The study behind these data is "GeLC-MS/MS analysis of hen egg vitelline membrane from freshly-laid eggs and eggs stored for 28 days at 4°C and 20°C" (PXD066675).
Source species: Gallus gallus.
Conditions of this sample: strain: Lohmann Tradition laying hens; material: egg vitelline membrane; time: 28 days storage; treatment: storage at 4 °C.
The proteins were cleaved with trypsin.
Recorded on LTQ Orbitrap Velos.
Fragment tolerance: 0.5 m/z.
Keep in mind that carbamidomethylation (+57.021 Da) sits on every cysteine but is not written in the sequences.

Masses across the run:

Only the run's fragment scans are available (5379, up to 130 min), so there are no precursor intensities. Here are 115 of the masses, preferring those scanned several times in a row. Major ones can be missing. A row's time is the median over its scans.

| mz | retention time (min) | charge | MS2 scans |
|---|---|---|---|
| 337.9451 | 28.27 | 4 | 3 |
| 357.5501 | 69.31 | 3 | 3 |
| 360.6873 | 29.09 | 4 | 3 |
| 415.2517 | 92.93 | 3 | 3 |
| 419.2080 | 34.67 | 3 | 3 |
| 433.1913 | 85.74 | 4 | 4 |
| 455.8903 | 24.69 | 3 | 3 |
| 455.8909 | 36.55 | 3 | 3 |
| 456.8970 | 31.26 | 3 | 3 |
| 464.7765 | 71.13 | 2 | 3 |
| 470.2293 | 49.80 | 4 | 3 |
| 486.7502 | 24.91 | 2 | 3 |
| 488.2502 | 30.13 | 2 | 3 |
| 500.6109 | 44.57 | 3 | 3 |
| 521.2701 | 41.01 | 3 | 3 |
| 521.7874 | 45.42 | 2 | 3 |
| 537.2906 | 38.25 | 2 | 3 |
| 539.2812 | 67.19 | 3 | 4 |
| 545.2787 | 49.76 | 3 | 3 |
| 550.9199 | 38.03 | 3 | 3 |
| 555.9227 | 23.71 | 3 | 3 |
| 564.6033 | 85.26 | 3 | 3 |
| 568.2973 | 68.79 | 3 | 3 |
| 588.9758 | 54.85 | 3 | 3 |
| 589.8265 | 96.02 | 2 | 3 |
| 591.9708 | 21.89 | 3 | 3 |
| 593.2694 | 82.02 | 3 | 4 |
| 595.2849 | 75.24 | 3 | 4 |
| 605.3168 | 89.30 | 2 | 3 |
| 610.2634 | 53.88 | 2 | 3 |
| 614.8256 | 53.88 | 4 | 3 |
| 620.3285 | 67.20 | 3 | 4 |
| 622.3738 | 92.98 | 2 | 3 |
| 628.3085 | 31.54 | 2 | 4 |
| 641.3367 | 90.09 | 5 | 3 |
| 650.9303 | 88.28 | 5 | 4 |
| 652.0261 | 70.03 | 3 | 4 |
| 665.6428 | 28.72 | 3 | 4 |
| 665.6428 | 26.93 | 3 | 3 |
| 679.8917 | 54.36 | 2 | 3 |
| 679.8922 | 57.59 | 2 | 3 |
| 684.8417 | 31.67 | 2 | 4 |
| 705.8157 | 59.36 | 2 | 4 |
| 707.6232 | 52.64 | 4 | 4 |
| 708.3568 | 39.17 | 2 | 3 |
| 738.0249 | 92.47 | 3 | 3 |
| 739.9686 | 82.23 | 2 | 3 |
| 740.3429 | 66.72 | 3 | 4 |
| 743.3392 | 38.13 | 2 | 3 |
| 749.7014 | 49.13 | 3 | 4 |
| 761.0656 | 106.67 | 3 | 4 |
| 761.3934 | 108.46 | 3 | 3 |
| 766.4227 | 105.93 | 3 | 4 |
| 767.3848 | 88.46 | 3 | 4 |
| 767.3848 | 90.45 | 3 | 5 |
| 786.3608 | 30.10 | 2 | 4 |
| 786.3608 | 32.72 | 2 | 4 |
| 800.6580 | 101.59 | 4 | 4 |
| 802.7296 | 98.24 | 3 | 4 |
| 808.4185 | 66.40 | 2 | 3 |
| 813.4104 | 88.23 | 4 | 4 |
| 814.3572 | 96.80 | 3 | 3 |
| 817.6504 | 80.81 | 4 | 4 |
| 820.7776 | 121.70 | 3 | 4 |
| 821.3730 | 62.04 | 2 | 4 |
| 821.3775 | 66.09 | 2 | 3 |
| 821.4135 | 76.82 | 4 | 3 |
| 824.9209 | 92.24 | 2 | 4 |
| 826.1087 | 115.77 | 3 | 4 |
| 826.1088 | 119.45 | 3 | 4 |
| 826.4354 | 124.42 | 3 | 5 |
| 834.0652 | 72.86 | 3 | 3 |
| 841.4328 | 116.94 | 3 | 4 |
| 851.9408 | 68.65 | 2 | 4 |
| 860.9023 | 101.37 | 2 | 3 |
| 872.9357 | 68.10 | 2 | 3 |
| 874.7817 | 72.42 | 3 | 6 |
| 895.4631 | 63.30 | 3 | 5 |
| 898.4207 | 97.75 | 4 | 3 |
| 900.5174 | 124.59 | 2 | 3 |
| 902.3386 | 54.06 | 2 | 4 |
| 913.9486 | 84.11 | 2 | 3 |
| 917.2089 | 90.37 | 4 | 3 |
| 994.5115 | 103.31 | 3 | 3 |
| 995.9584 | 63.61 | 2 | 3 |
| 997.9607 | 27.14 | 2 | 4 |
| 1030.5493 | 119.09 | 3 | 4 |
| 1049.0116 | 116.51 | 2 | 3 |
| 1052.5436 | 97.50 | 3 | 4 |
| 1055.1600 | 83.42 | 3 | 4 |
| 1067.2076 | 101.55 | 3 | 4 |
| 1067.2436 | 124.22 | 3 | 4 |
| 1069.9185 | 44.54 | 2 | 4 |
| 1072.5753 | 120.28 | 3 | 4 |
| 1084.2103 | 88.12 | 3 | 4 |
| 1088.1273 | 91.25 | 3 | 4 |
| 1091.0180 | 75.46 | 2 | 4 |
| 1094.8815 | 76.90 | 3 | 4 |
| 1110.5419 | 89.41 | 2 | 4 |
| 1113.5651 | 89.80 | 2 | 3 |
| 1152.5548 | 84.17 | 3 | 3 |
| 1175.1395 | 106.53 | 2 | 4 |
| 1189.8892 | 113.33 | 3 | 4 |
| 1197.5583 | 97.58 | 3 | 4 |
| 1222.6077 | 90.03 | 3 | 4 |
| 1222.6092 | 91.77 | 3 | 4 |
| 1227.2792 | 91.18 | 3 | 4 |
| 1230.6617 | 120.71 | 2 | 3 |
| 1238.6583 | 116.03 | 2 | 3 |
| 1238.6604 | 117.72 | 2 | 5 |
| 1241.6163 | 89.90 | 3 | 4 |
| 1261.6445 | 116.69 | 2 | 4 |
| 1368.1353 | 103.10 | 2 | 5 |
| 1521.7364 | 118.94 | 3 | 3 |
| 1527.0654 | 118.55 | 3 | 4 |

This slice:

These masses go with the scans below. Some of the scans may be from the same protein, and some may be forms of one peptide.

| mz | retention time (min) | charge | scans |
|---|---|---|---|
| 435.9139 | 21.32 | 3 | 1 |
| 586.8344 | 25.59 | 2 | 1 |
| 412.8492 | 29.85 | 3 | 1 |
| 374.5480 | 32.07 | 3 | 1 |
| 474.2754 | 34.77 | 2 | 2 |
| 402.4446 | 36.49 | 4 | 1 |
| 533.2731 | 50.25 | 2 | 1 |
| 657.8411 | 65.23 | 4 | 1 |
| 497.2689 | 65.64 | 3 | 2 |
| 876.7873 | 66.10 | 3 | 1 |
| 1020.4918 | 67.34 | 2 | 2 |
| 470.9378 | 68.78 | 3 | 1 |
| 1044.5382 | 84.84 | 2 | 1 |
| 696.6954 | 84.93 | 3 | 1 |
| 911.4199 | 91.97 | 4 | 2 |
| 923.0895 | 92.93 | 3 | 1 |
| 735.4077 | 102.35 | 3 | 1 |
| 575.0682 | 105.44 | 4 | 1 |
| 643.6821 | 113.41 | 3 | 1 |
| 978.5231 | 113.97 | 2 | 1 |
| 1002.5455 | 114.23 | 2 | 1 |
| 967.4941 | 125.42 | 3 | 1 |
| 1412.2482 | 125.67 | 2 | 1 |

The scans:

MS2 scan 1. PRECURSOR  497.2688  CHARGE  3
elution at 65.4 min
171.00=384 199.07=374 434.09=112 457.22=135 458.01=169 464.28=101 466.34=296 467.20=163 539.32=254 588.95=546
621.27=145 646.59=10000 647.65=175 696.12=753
Annotated peaks:
646.59 y11++
696.12 y12++
588.95 y10++
171.00 a2+
199.07 b2+
539.32 y9++
Putative peptide: VVDVDKLCLDVSK (prob. 90%)
Protein: OvoglobulinG2 type AA (G2, I0J172)

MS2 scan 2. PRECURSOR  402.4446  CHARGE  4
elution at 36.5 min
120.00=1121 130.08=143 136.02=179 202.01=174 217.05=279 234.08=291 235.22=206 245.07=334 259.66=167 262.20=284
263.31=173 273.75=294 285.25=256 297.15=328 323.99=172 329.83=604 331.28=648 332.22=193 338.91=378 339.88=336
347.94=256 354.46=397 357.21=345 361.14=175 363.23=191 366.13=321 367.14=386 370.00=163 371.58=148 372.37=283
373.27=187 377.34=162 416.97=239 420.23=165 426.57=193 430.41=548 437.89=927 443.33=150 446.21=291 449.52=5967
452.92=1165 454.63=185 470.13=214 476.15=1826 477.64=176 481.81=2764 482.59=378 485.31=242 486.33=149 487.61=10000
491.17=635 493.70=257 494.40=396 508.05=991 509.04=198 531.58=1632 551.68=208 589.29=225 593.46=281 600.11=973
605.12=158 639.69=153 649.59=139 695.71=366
Annotated peaks:
487.61 y12+++ or b12+++
449.52 y11+++
481.81 b12-H2O+++ or y12-NH3+++
531.58 y9++
120.00 F immonium
508.05 b8++
600.11 y10++
331.28 y3+
245.07 b2-NH3+
234.08 a2+
262.20 b2+
593.46 y5+
589.29 b9++
Putative peptide: FNFHGNCHYVLAK (prob. 99%)
Protein: Mucin-5B (MUC5B, Q98UI9)

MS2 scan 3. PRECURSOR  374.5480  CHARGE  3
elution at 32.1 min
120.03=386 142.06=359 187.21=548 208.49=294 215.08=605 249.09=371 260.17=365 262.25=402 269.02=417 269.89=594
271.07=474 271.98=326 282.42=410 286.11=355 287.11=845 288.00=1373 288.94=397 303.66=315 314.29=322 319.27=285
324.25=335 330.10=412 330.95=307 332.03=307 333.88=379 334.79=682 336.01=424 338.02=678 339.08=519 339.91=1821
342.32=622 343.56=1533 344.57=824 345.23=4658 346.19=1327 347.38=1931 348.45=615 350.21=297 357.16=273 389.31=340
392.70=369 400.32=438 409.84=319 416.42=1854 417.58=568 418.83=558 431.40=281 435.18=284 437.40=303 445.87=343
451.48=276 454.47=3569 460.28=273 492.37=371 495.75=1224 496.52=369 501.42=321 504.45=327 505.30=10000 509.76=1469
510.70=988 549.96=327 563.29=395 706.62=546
Annotated peaks:
345.23 y3+
454.47 y8++
416.42 y4+
339.91 y6++
288.00 y2+
495.75 y9-H2O++
417.58 y4+ iso1
Putative peptide: ITKTDFAGLR (prob. 99%)
Protein: Slit homolog 2 protein (SLIT2, A0A8V0YDQ7)

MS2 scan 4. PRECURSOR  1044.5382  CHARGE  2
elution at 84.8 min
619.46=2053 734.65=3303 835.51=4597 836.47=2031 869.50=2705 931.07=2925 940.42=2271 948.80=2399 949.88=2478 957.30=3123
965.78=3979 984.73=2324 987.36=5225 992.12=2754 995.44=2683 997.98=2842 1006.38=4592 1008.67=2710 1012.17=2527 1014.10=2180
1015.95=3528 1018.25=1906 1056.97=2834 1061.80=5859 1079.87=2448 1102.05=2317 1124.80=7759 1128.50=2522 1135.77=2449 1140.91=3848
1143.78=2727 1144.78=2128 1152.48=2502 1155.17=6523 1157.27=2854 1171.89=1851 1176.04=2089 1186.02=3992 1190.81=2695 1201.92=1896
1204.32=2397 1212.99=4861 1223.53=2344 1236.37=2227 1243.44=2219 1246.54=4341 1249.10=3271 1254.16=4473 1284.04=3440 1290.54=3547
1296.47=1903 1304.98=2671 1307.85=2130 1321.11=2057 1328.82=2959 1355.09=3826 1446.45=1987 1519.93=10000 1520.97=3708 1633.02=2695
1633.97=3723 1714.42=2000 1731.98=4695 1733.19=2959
Annotated peaks:
1519.93 y13+
1061.80 y9+
987.36 y17++
1731.98 y15+
835.51 y7+
1254.16 b11+
1140.91 b10+
1355.09 b12+
1520.97 y13+ iso1
734.65 y6+
1190.81 y10+
1633.02 y14+
1304.98 y11+
948.80 y8+
619.46 y5+
836.47 y7+ iso1
Putative peptide: DKIVISQNELLTDDDELK (prob. 99%)
Protein: Mucin-6 (MUC6, F1NBL0)

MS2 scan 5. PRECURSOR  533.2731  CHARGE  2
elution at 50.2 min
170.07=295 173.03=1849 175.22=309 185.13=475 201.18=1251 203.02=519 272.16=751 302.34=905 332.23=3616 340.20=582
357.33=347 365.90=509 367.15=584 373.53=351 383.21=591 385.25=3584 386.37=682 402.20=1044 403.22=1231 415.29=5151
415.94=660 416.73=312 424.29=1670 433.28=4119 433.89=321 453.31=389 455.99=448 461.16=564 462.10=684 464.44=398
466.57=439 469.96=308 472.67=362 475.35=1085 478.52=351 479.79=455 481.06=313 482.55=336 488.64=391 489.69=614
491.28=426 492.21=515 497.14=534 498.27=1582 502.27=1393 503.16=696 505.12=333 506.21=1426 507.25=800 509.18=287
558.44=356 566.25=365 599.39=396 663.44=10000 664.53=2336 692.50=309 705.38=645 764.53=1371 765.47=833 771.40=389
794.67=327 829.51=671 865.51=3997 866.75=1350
Annotated peaks:
663.44 y5+
433.28 y7++
865.51 y7+
332.23 y5++
385.25 b4-H2O+
664.53 y5+ iso1
173.03 a2+
424.29 y7-H2O++
764.53 y6+
201.18 b2+
403.22 b4+
402.20 y3-NH3+
302.34 b3+
765.47 y6+ iso1
272.16 y2+
386.37 b4-H2O+ iso1
566.25 y4+
175.22 y1+
Putative peptide: SITTPFM(ox)PR (prob. 99%)
Protein: Long intergenic non-protein coding RNA 954 (LINC00954, A0A8V0XAA5)

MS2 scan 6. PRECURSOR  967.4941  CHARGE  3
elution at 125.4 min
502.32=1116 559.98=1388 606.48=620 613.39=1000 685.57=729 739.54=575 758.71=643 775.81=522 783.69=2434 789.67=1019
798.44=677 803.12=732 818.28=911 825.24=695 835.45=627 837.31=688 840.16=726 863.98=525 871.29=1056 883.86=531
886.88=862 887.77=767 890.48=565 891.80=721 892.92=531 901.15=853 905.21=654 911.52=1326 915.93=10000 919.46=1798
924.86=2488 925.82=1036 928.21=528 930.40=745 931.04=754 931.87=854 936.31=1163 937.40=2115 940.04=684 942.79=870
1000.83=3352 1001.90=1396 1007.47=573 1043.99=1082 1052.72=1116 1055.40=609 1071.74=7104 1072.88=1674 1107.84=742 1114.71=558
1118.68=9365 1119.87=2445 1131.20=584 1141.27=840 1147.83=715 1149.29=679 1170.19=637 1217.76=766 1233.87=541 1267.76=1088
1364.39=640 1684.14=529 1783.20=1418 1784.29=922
Annotated peaks:
915.93 y15++
1118.68 y9+
1071.74 b10+
1000.83 b9+
1119.87 y9+ iso1
1072.88 b10+ iso1
1783.20 b16+
1001.90 b9+ iso1
559.98 y9++
502.32 y4+
1267.76 b12+
1784.29 b16+ iso1
931.87 b17-H2O++
1217.76 y10+
1007.47 y17++
1684.14 b15+
Putative peptide: AALLEELFLAPVCQQVPAWM(ox)DDVLR (prob. 25%); else AALLEELFLAPVCQQVPAW(ox)MDDVLR (prob. 10%); else AALLEELFLAPVCQQVP(ox)AWMDDVLR (prob. 5%); else something unlisted (prob. 60%)
The peaks do not settle the modification site.
Protein: OvoglobulinG2 type AA (G2, I0J172), if the peptide is right

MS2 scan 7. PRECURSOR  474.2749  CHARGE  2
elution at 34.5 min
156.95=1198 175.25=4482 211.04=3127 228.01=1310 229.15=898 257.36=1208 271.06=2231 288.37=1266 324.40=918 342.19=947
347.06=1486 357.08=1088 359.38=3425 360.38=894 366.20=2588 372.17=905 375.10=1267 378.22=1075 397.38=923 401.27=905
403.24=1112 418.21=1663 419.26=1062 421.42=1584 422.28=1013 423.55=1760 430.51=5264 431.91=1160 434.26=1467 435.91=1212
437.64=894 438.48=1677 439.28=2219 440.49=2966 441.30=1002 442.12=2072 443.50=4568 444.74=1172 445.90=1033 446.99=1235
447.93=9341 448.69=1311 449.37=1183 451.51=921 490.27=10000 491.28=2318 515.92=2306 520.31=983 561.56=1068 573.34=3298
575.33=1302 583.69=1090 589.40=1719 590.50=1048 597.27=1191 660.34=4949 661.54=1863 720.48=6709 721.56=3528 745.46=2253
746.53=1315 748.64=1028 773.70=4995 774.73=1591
Annotated peaks:
490.27 b4+
720.48 y6+
773.70 b7+
660.34 b6+
175.25 y1+
721.56 y6+ iso1
359.38 y3+
573.34 y5+
491.28 b4+ iso1
661.54 b6+ iso1
589.40 b5+
774.73 b7+ iso1
375.10 b3+
288.37 y2+
360.38 y3+ iso1
Putative peptide: ARFDVALR (prob. 99%)
Protein: Long intergenic non-protein coding RNA 954 (LINC00954, A0A8V0XAA5)

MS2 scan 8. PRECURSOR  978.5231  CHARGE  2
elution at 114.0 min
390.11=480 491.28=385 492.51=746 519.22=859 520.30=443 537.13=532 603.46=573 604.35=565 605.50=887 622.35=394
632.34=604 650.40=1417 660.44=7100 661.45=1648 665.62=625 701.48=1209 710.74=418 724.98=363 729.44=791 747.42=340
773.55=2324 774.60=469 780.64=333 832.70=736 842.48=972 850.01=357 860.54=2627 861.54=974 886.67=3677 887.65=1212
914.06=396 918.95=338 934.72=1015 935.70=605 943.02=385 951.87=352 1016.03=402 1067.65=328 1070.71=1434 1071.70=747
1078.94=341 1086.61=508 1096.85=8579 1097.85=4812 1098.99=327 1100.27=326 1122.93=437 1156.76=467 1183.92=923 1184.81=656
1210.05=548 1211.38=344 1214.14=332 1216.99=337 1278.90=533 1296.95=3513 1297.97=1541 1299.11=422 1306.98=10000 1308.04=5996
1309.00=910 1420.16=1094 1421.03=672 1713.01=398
Annotated peaks:
1306.98 y12+
1096.85 y10+
660.44 y6+
1308.04 y12+ iso1
1097.85 y10+ iso1
886.67 y8+
1296.95 b12+
860.54 b8+
773.55 y7+
661.45 y6+ iso1
1297.97 b12+ iso1
1070.71 b10+
650.40 b6+
887.65 y8+ iso1
1420.16 y13+
861.54 b8+ iso1
842.48 b8-H2O+
1183.92 b11+
605.50 y11++
519.22 b5-H2O+
729.44 b7-H2O+
1071.70 b10+ iso1
832.70 a8+
1421.03 y13+ iso1
1184.81 b11+ iso1
632.34 b6-H2O+
603.46 y5+
1278.90 b12-H2O+
774.60 y7+ iso1
710.74 y13++
622.35 a6+
1078.94 y10-H2O+
747.42 b7+
Putative peptide: FCGGDLPLPILIGSNNIR (prob. 90%)
Protein: Ovochymase 1 (OVCH2, A0A8V0ZIX6)

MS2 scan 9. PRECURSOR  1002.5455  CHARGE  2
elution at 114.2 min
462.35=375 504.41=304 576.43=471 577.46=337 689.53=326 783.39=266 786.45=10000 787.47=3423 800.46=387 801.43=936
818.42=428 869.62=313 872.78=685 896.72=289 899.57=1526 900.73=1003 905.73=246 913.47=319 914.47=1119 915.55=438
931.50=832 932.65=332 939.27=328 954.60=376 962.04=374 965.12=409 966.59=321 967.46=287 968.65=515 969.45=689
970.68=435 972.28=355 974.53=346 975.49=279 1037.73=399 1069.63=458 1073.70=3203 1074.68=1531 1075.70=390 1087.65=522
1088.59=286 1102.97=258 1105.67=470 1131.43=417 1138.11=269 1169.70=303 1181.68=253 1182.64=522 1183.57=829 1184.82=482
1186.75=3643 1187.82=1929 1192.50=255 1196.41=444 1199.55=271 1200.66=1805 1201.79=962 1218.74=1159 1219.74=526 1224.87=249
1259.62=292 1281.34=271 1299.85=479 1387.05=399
Annotated peaks:
786.45 y7+
1186.75 y11+
787.47 y7+ iso1
1073.70 y10+
1187.82 y11+ iso1
1200.66 b11-H2O+
1074.68 y10+ iso1
899.57 y8+
1218.74 b11+
914.47 b8-NH3+
900.73 y8+ iso1
1201.79 b11-H2O+ iso1
801.43 b7-NH3+
931.50 b8+
1219.74 b11+ iso1
1087.65 b10-H2O+
968.65 y9-H2O+
1299.85 y12+
576.43 y5+
1105.67 b10+
915.55 b8-NH3+ iso1
818.42 b7+
800.46 b7-H2O+
462.35 y4+
932.65 b8+ iso1
689.53 y6+
913.47 b8-H2O+
504.41 b4+
1169.70 y11-NH3+
Putative peptide: LFQDNSILSSLPLNSLSR (prob. 99%)
Protein: Renin receptor (ATP6AP2, A0A8V0XAH4)

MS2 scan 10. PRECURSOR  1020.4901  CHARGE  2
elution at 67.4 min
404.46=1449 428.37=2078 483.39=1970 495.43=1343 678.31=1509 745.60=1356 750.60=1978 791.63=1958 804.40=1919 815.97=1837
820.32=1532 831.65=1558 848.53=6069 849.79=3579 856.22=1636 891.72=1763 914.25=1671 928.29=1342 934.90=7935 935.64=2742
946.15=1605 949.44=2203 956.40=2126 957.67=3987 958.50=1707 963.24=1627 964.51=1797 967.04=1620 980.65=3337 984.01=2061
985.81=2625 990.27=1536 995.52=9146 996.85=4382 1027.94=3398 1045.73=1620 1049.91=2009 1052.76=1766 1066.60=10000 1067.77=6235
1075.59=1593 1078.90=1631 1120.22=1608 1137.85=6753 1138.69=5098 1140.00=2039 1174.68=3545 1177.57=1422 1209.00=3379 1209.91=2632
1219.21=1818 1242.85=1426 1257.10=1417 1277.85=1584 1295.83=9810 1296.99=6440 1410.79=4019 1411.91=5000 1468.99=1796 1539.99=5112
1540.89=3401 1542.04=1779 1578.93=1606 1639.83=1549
Annotated peaks:
1066.60 y9+
1295.83 y12+
995.52 y8+
934.90 y18++
1137.85 y10+
1296.99 y12+ iso1
1067.77 y9+ iso1
848.53 y7+
1539.99 y14+
1138.69 y10+ iso1
1410.79 y13+
1174.68 b13-H2O+
1540.89 y14+ iso1
1209.00 y11+
1209.91 y11+ iso1
483.39 b6-H2O+
791.63 y6+
804.40 a9+
1045.73 b12+
1277.85 y12-H2O+
820.32 y15++
404.46 y3+
745.60 b8+
Putative peptide: TATGAVEDSAAAFGNSWKTR (prob. 99%)
Protein: Mucin-5B (MUC5B, Q98UI9)

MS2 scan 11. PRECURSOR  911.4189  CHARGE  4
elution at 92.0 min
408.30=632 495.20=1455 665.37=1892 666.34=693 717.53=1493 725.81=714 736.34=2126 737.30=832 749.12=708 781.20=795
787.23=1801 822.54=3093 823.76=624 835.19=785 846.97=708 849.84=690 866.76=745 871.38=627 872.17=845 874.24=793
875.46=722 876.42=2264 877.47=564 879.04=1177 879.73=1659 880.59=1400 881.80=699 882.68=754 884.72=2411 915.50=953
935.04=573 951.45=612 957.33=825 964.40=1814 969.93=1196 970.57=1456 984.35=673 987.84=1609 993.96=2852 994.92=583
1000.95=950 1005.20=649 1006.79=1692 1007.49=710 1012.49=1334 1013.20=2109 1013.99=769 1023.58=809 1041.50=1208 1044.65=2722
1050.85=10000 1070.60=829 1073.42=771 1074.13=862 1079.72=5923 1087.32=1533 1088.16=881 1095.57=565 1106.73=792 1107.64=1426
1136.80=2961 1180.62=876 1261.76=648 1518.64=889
Annotated peaks:
822.54 b17++
1136.80 b22++
736.34 y7+
665.37 y6+
787.23 b23+++
1087.32 b21++
717.53 b15++
495.20 y4+
1012.49 b30+++
969.93 b28+++
915.50 b18++
1518.64 b30++
737.30 y7+ iso1
1023.58 y10+
666.34 y6+ iso1
408.30 y3+
Putative peptide: ALSAPHGAHFGQGSDPIWLDDVSCTGTEAGLSTCK (prob. 90%)
Protein: Soluble scavenger receptor cysteine-rich domain-containing protein SSC5D (CD163L, A0A8V0XR98)

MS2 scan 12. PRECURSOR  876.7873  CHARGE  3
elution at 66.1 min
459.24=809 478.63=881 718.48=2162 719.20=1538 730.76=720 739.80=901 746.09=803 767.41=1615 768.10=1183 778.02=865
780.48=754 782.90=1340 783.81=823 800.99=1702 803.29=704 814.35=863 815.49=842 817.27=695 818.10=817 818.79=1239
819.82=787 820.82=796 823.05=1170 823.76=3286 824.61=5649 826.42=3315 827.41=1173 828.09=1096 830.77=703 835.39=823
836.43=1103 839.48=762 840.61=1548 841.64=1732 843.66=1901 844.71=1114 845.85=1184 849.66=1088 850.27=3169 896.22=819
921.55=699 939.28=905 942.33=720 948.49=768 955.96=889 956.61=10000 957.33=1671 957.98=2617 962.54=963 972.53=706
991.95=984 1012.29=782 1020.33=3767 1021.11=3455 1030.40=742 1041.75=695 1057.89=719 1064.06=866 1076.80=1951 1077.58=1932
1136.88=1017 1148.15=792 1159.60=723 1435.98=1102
Annotated peaks:
956.61 y10+
1020.33 y21++
826.42 y17++
718.48 y15++ or b7+
1076.80 y22++
957.33 b19++
767.41 y23+++
782.90 y16++
828.09 b16-H2O++ or y25-H2O+++
991.95 y20++ or b20-H2O++
955.96 y19++
459.24 b4-H2O+
948.49 b19-H2O++
Putative peptide: ETVM(ox)LGAFISKPSASHPSGSGTVVPR (prob. 90%)
Protein: Long intergenic non-protein coding RNA 954 (LINC00954, A0A8V0XAA5)

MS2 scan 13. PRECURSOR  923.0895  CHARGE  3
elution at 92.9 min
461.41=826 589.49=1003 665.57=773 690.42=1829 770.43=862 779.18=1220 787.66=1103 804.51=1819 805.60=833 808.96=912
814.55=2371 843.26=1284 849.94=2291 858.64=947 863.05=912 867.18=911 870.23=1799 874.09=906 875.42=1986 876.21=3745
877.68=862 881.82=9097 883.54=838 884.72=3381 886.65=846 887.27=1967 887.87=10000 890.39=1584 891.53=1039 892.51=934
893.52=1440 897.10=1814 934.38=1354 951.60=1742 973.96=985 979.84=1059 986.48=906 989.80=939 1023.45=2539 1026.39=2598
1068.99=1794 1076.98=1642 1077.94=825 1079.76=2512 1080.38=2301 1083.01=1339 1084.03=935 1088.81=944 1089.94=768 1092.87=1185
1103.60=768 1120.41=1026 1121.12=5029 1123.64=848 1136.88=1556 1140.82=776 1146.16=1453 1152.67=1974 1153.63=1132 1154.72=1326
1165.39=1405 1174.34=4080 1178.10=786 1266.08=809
Annotated peaks:
1174.34 y20++
814.55 y14++
849.94 y15++ or y22+++
1152.67 y10+
690.42 y6+
804.51 y7+
951.60 y8+
779.18 y13++
1153.63 y10+ iso1
979.84 y17++
589.49 y5+
1088.81 y18++
805.60 y7+ iso1
461.41 y4+
Putative peptide: GYSLGNW(diox)VCAAKFESNFNTQATNR (prob. 85%); else something unlisted (prob. 15%)
Protein: Lysozyme C (LYZ, P00698)

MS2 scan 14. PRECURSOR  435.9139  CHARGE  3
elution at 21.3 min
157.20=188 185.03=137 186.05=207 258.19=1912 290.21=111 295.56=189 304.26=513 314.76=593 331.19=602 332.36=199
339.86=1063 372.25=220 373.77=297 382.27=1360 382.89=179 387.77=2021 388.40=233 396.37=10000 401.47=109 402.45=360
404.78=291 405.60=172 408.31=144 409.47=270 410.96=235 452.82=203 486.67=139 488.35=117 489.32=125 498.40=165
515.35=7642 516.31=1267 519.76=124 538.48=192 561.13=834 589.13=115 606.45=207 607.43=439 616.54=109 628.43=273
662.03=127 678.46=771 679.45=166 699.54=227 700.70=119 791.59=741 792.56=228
Annotated peaks:
396.37 b8++
515.35 y5+
258.19 y5++
516.31 y5+ iso1
339.86 b7++
561.13 y11++
678.46 b7+
791.59 b8+
331.19 y3+
314.76 y6++
304.26 b6++
607.43 b6+
402.45 y4+
628.43 y6+
792.56 b8+ iso1
699.54 y7+
186.05 b2+
452.82 b9++
679.45 b7+ iso1
700.70 y7+ iso1
Putative peptide: GQRPPAALP(ox)APSK (prob. 90%)
Protein: WAP four-disulfide core domain 2 (WFDC2, A0A8V0YTD7)

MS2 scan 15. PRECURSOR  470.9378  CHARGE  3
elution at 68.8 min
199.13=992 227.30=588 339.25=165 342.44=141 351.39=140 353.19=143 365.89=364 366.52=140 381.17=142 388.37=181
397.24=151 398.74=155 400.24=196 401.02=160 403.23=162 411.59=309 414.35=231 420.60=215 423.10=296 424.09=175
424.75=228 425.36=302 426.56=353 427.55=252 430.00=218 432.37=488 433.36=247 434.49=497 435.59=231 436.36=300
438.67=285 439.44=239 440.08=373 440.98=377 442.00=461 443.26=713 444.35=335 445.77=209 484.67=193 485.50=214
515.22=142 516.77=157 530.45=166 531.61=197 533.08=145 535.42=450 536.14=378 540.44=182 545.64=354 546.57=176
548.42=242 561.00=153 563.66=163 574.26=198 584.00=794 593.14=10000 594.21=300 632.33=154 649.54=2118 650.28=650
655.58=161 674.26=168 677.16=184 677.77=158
Annotated peaks:
593.14 y10++
649.54 y11++
199.13 a2+
443.26 b4+
227.30 b2+
535.42 y9++
Putative peptide: LLDTYKFAALQK (prob. 99%)
Protein: Mucin-6 (MUC6, F1NBL0)

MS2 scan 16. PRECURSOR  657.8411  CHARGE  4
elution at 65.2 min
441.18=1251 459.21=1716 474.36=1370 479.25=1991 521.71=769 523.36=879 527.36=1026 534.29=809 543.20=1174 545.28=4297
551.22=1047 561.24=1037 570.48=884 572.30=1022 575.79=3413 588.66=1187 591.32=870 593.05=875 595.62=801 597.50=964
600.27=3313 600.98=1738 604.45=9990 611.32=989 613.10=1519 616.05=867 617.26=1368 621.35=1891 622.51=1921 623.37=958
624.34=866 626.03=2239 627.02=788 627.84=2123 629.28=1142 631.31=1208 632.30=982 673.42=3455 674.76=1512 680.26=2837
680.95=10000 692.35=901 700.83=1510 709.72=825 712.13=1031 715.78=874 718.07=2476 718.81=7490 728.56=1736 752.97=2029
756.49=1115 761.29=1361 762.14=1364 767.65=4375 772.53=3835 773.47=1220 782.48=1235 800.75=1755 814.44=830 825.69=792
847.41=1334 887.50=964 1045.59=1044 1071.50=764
Annotated peaks:
718.81 y15++
772.53 y8+
459.21 b4-H2O+
782.48 y16++
773.47 y8+ iso1
572.30 b5-H2O+
597.50 b11++
Putative peptide: ETVM(ox)LGAFISKPSASHPSGSGTVVPR (prob. 90%)
Protein: Long intergenic non-protein coding RNA 954 (LINC00954, A0A8V0XAA5)

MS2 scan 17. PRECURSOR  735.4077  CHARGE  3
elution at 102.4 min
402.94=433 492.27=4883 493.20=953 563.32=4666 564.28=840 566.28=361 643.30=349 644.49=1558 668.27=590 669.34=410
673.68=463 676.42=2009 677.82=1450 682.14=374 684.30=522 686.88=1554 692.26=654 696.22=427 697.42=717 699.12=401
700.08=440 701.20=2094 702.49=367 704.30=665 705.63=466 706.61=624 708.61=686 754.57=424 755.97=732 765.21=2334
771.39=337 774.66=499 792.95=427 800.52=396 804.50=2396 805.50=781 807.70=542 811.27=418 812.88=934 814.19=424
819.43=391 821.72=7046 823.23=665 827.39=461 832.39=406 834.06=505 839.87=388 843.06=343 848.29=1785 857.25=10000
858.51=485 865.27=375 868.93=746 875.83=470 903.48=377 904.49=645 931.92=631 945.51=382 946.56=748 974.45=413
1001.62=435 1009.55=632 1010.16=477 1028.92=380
Annotated peaks:
857.25 b17++
821.72 b16++
492.27 y4+
563.32 y5+
804.50 y7+
765.21 b15++
701.20 b14++
676.42 y6+
848.29 b17-H2O++
644.49 b13++
493.20 y4+ iso1
564.28 y5+ iso1
805.50 y7+ iso1
1009.55 y19++
Putative peptide: SVGVIKLPYASN(deam)GIQIAPYGR (prob. 95%)
Protein: Mucin-6 (MUC6, F1NBL0)

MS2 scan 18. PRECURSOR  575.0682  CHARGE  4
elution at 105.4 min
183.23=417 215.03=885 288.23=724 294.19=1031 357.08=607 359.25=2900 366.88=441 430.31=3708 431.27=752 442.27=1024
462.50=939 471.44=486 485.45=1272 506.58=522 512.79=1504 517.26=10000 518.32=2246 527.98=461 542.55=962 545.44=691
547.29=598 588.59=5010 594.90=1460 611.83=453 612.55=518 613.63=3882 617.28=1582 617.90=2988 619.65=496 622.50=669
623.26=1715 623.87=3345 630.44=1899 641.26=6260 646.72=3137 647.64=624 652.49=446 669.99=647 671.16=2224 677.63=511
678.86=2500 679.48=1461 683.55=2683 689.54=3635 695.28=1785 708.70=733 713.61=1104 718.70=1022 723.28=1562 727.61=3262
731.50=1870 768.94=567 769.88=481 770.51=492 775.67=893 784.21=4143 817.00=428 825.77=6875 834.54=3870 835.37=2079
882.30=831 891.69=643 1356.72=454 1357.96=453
Annotated peaks:
517.26 y5+
784.21 b14++
834.54 b15++
430.31 y4+
727.61 b13++
359.25 y3+
678.86 b12++
518.32 y5+ iso1
630.44 y6+
731.50 y7+
695.28 y19+++
442.27 b4+
718.70 y13++ or b13-H2O++
215.03 b2+
431.27 y4+ iso1
288.23 y2+
622.50 b11++
669.99 b12-H2O++
612.55 y6-H2O+
1356.72 b12+
652.49 y18+++
Putative peptide: ITQVGSLYHEDLPITLSAALR (prob. 99%)
Protein: OvoglobulinG2 type AA (G2, I0J172)

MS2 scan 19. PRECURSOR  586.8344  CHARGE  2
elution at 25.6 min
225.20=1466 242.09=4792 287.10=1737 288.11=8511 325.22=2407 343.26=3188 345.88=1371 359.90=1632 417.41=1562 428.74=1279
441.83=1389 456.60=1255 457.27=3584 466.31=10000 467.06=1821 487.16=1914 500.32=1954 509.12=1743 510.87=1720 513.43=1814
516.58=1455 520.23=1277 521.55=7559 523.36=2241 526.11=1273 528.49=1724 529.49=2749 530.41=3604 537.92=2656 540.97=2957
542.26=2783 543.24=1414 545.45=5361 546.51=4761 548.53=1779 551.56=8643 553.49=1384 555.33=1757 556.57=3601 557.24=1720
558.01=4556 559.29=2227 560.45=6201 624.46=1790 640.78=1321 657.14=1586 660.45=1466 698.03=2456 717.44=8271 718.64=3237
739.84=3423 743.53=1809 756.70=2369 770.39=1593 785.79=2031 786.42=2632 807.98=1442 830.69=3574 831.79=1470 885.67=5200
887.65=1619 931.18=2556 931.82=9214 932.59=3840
Annotated peaks:
466.31 y8++
931.82 y8+
288.11 y2+
717.44 y6+
545.45 y4+
885.67 b8+
242.09 b2+
530.41 y9++
830.69 y7+
718.64 y6+ iso1
343.26 b3+
325.22 b3-H2O+
756.70 b7+
513.43 b5+
417.41 y3+
831.79 y7+ iso1
225.20 b2-NH3+
660.45 y5+
Putative peptide: LQTLGDKELR (prob. 99%)
Protein: Transforming growth factor-beta-induced protein ig-h3 (O42390)

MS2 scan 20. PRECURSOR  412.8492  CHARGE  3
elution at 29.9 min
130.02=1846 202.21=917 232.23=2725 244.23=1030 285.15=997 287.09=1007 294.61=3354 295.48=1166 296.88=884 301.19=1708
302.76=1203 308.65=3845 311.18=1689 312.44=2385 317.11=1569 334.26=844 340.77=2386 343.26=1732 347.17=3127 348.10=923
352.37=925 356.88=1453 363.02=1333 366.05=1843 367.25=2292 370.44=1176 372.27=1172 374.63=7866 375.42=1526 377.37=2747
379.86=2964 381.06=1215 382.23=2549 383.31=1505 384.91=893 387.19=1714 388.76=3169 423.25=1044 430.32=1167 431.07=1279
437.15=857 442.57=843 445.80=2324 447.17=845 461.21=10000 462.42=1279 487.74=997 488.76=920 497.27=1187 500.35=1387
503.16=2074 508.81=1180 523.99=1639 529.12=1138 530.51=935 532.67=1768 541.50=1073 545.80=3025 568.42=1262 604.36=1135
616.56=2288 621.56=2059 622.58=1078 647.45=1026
Annotated peaks:
461.21 y4+
308.65 b4++
388.76 b5++
347.17 y3+
232.23 y2+
445.80 b6++
311.18 y5++
497.27 y7++
430.32 b3+
244.23 b2+
Putative peptide: SRWWCNDGR (prob. 99%)
Protein: Lysozyme C (LYZ, P00698)

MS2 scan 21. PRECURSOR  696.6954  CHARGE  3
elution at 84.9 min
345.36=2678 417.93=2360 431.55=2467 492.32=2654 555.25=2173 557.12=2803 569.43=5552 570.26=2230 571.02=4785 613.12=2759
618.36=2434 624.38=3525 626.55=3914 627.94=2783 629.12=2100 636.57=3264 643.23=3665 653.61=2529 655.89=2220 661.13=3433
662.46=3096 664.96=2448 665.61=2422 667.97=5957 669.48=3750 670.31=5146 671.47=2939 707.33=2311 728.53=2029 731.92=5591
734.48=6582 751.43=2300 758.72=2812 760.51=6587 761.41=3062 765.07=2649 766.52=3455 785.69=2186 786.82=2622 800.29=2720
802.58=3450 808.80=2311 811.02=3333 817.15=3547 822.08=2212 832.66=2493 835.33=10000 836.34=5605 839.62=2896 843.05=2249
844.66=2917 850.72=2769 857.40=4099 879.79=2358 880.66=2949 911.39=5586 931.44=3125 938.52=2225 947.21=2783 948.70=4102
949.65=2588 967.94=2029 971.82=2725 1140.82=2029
The same neutral mass as scan 4, in a different charge state and at about the same time. Recurring here: that scan's b10+, y6+, y7+ and y8+.
Annotated peaks:
835.33 y7+
760.51 y13++
734.48 y6+
836.34 y7+ iso1
569.43 b5+
571.02 b10++
948.70 y8+
817.15 y14++
880.66 b8-H2O+
850.72 b15++
971.82 b17++
949.65 y8+ iso1
570.26 b5+ iso1
1140.82 b10+
Putative peptide: DKIVISQNELLTDDDELK (prob. 90%)
Protein: Mucin-6 (MUC6, F1NBL0)

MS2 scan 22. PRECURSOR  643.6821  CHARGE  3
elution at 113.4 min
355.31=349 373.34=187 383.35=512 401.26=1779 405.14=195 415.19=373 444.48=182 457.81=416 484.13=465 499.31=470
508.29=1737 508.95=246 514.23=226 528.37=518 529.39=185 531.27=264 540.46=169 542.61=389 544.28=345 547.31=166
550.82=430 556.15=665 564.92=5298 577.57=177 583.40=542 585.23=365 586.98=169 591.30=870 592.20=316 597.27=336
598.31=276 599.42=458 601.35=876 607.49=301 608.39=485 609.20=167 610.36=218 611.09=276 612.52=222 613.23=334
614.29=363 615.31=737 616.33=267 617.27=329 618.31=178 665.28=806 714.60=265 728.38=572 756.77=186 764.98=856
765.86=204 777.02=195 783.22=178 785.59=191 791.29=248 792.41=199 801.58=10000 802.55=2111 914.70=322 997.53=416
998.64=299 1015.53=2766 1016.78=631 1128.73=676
Annotated peaks:
801.58 y7+
564.92 b11++
1015.53 b10+
802.55 y7+ iso1
401.26 b4+
508.29 b10++
601.35 b6+
591.30 y5+
764.98 y14++
665.28 y12++
1128.73 b11+
583.40 b6-H2O+
997.53 b10-H2O+
457.81 y8++
914.70 y8+
592.20 y5+ iso1
607.49 y11++
998.64 b10-H2O+ iso1
714.60 y13++
Putative peptide: ETGITVN(deam)GNQIPLPFSLK (prob. 80%); else ETGITVNGN(deam)QIPLPFSLK (prob. 5%); else something unlisted (prob. 15%)
The peaks do not settle the modification site.
Protein: Mucin-5B (MUC5B, Q98UI9)

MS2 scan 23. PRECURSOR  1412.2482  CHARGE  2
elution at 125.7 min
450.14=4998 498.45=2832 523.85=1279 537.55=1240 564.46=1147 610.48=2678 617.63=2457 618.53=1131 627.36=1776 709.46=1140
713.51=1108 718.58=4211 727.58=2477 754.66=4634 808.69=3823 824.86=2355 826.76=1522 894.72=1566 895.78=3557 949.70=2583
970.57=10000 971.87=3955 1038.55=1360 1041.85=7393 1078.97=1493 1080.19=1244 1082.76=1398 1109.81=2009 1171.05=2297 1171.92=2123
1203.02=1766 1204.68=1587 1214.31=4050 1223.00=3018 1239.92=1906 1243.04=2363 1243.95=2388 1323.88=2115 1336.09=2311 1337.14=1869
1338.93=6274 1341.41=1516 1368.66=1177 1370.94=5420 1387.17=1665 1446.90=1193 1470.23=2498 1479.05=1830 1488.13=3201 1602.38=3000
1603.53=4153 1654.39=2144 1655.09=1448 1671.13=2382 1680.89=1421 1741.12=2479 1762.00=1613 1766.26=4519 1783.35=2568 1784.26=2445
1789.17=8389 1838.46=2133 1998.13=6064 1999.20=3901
Annotated peaks:
970.57 y9+
1041.85 y10+
1998.13 y18+
1999.20 y18+ iso1
808.69 b8-H2O+
895.78 a9+
1488.13 y14+
1223.00 b11+
498.45 b5+
1783.35 b16+
1784.26 b16+ iso1
1171.05 y11+
1171.92 y11+ iso1
1204.68 b11-H2O+
894.72 y16++
826.76 b8+
Putative peptide: IPASELQSPIWNVFAEAPSAVLENLK (prob. 90%)
Protein: a variant or close relative of Vitellogenin-2 (VTG2, P02845)

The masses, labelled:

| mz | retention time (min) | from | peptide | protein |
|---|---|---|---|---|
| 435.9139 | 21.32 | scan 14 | GQRPPAALP(ox)APSK | WFDC2 |
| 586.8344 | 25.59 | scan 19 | LQTLGDKELR | Transforming growth factor-beta-induced protein ig-h3 (O42390) |
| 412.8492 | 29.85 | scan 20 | SRWWCNDGR | LYZ |
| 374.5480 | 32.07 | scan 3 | ITKTDFAGLR | SLIT2 |
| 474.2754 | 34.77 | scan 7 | ARFDVALR | Long intergenic non-protein coding RNA 954 (A0A8V0XAA5) |
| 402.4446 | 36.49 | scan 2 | FNFHGNCHYVLAK | MUC5B |
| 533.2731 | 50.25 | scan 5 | SITTPFM(ox)PR | Long intergenic non-protein coding RNA 954 (A0A8V0XAA5) |
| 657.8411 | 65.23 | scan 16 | ETVM(ox)LGAFISKPSASHPSGSGTVVPR | Long intergenic non-protein coding RNA 954 (A0A8V0XAA5) |
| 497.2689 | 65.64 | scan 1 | VVDVDKLCLDVSK | OvoglobulinG2 type AA (I0J172) |
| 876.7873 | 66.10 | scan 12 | ETVM(ox)LGAFISKPSASHPSGSGTVVPR | Long intergenic non-protein coding RNA 954 (A0A8V0XAA5) |
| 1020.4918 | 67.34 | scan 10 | TATGAVEDSAAAFGNSWKTR | MUC5B |
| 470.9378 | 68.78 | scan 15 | LLDTYKFAALQK | MUC6 |
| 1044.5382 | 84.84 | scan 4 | DKIVISQNELLTDDDELK | MUC6 |
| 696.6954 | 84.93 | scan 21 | DKIVISQNELLTDDDELK | MUC6 |
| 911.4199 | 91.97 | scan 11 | ALSAPHGAHFGQGSDPIWLDDVSCTGTEAGLSTCK | CD163L |
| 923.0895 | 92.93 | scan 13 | GYSLGNW(diox)VCAAKFESNFNTQATNR | LYZ |
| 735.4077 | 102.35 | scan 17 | SVGVIKLPYASN(deam)GIQIAPYGR | MUC6 |
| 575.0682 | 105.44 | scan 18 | ITQVGSLYHEDLPITLSAALR | OvoglobulinG2 type AA (I0J172) |
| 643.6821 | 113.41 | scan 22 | ETGITVN(deam)GNQIPLPFSLK (site uncertain) | MUC5B |
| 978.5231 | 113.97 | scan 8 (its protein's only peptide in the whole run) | FCGGDLPLPILIGSNNIR | OVCH2 (rests on one peptide) |
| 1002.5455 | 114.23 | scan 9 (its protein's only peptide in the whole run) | LFQDNSILSSLPLNSLSR | ATP6AP2 (rests on one peptide) |
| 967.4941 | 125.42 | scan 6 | AALLEELFLAPVCQQVPAWM(ox)DDVLR (only a guess) | OvoglobulinG2 type AA (I0J172), if the peptide is right |
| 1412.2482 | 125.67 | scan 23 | IPASELQSPIWNVFAEAPSAVLENLK | a variant or close relative of VTG2 |

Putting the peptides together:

- Scans 1 and 18: 2 peptides of OvoglobulinG2 type AA (G2, I0J172). These scans cover residues 154-166 and 281-301 of its 439 residues. Scan 6 may belong here too.
- Scans 2, 10 and 22: 3 peptides of Mucin-5B (MUC5B, Q98UI9). These scans cover residues 104-121, 416-428 and 547-566 of its 2108 residues.
- Scans 4, 15, 17 and 21: 3 peptides of Mucin-6 (MUC6, F1NBL0). These scans cover residues 73-93, 149-160 and 416-433 of its 1185 residues.
- Scans 5, 7, 12 and 16: 3 peptides of Long intergenic non-protein coding RNA 954 (LINC00954, A0A8V0XAA5). These scans cover residues 371-379, 572-579 and 703-728 of its 911 residues.
- Scans 13 and 20: 2 peptides of Lysozyme C (LYZ, P00698). These scans cover residues 40-63 and 78-86 of its 147 residues.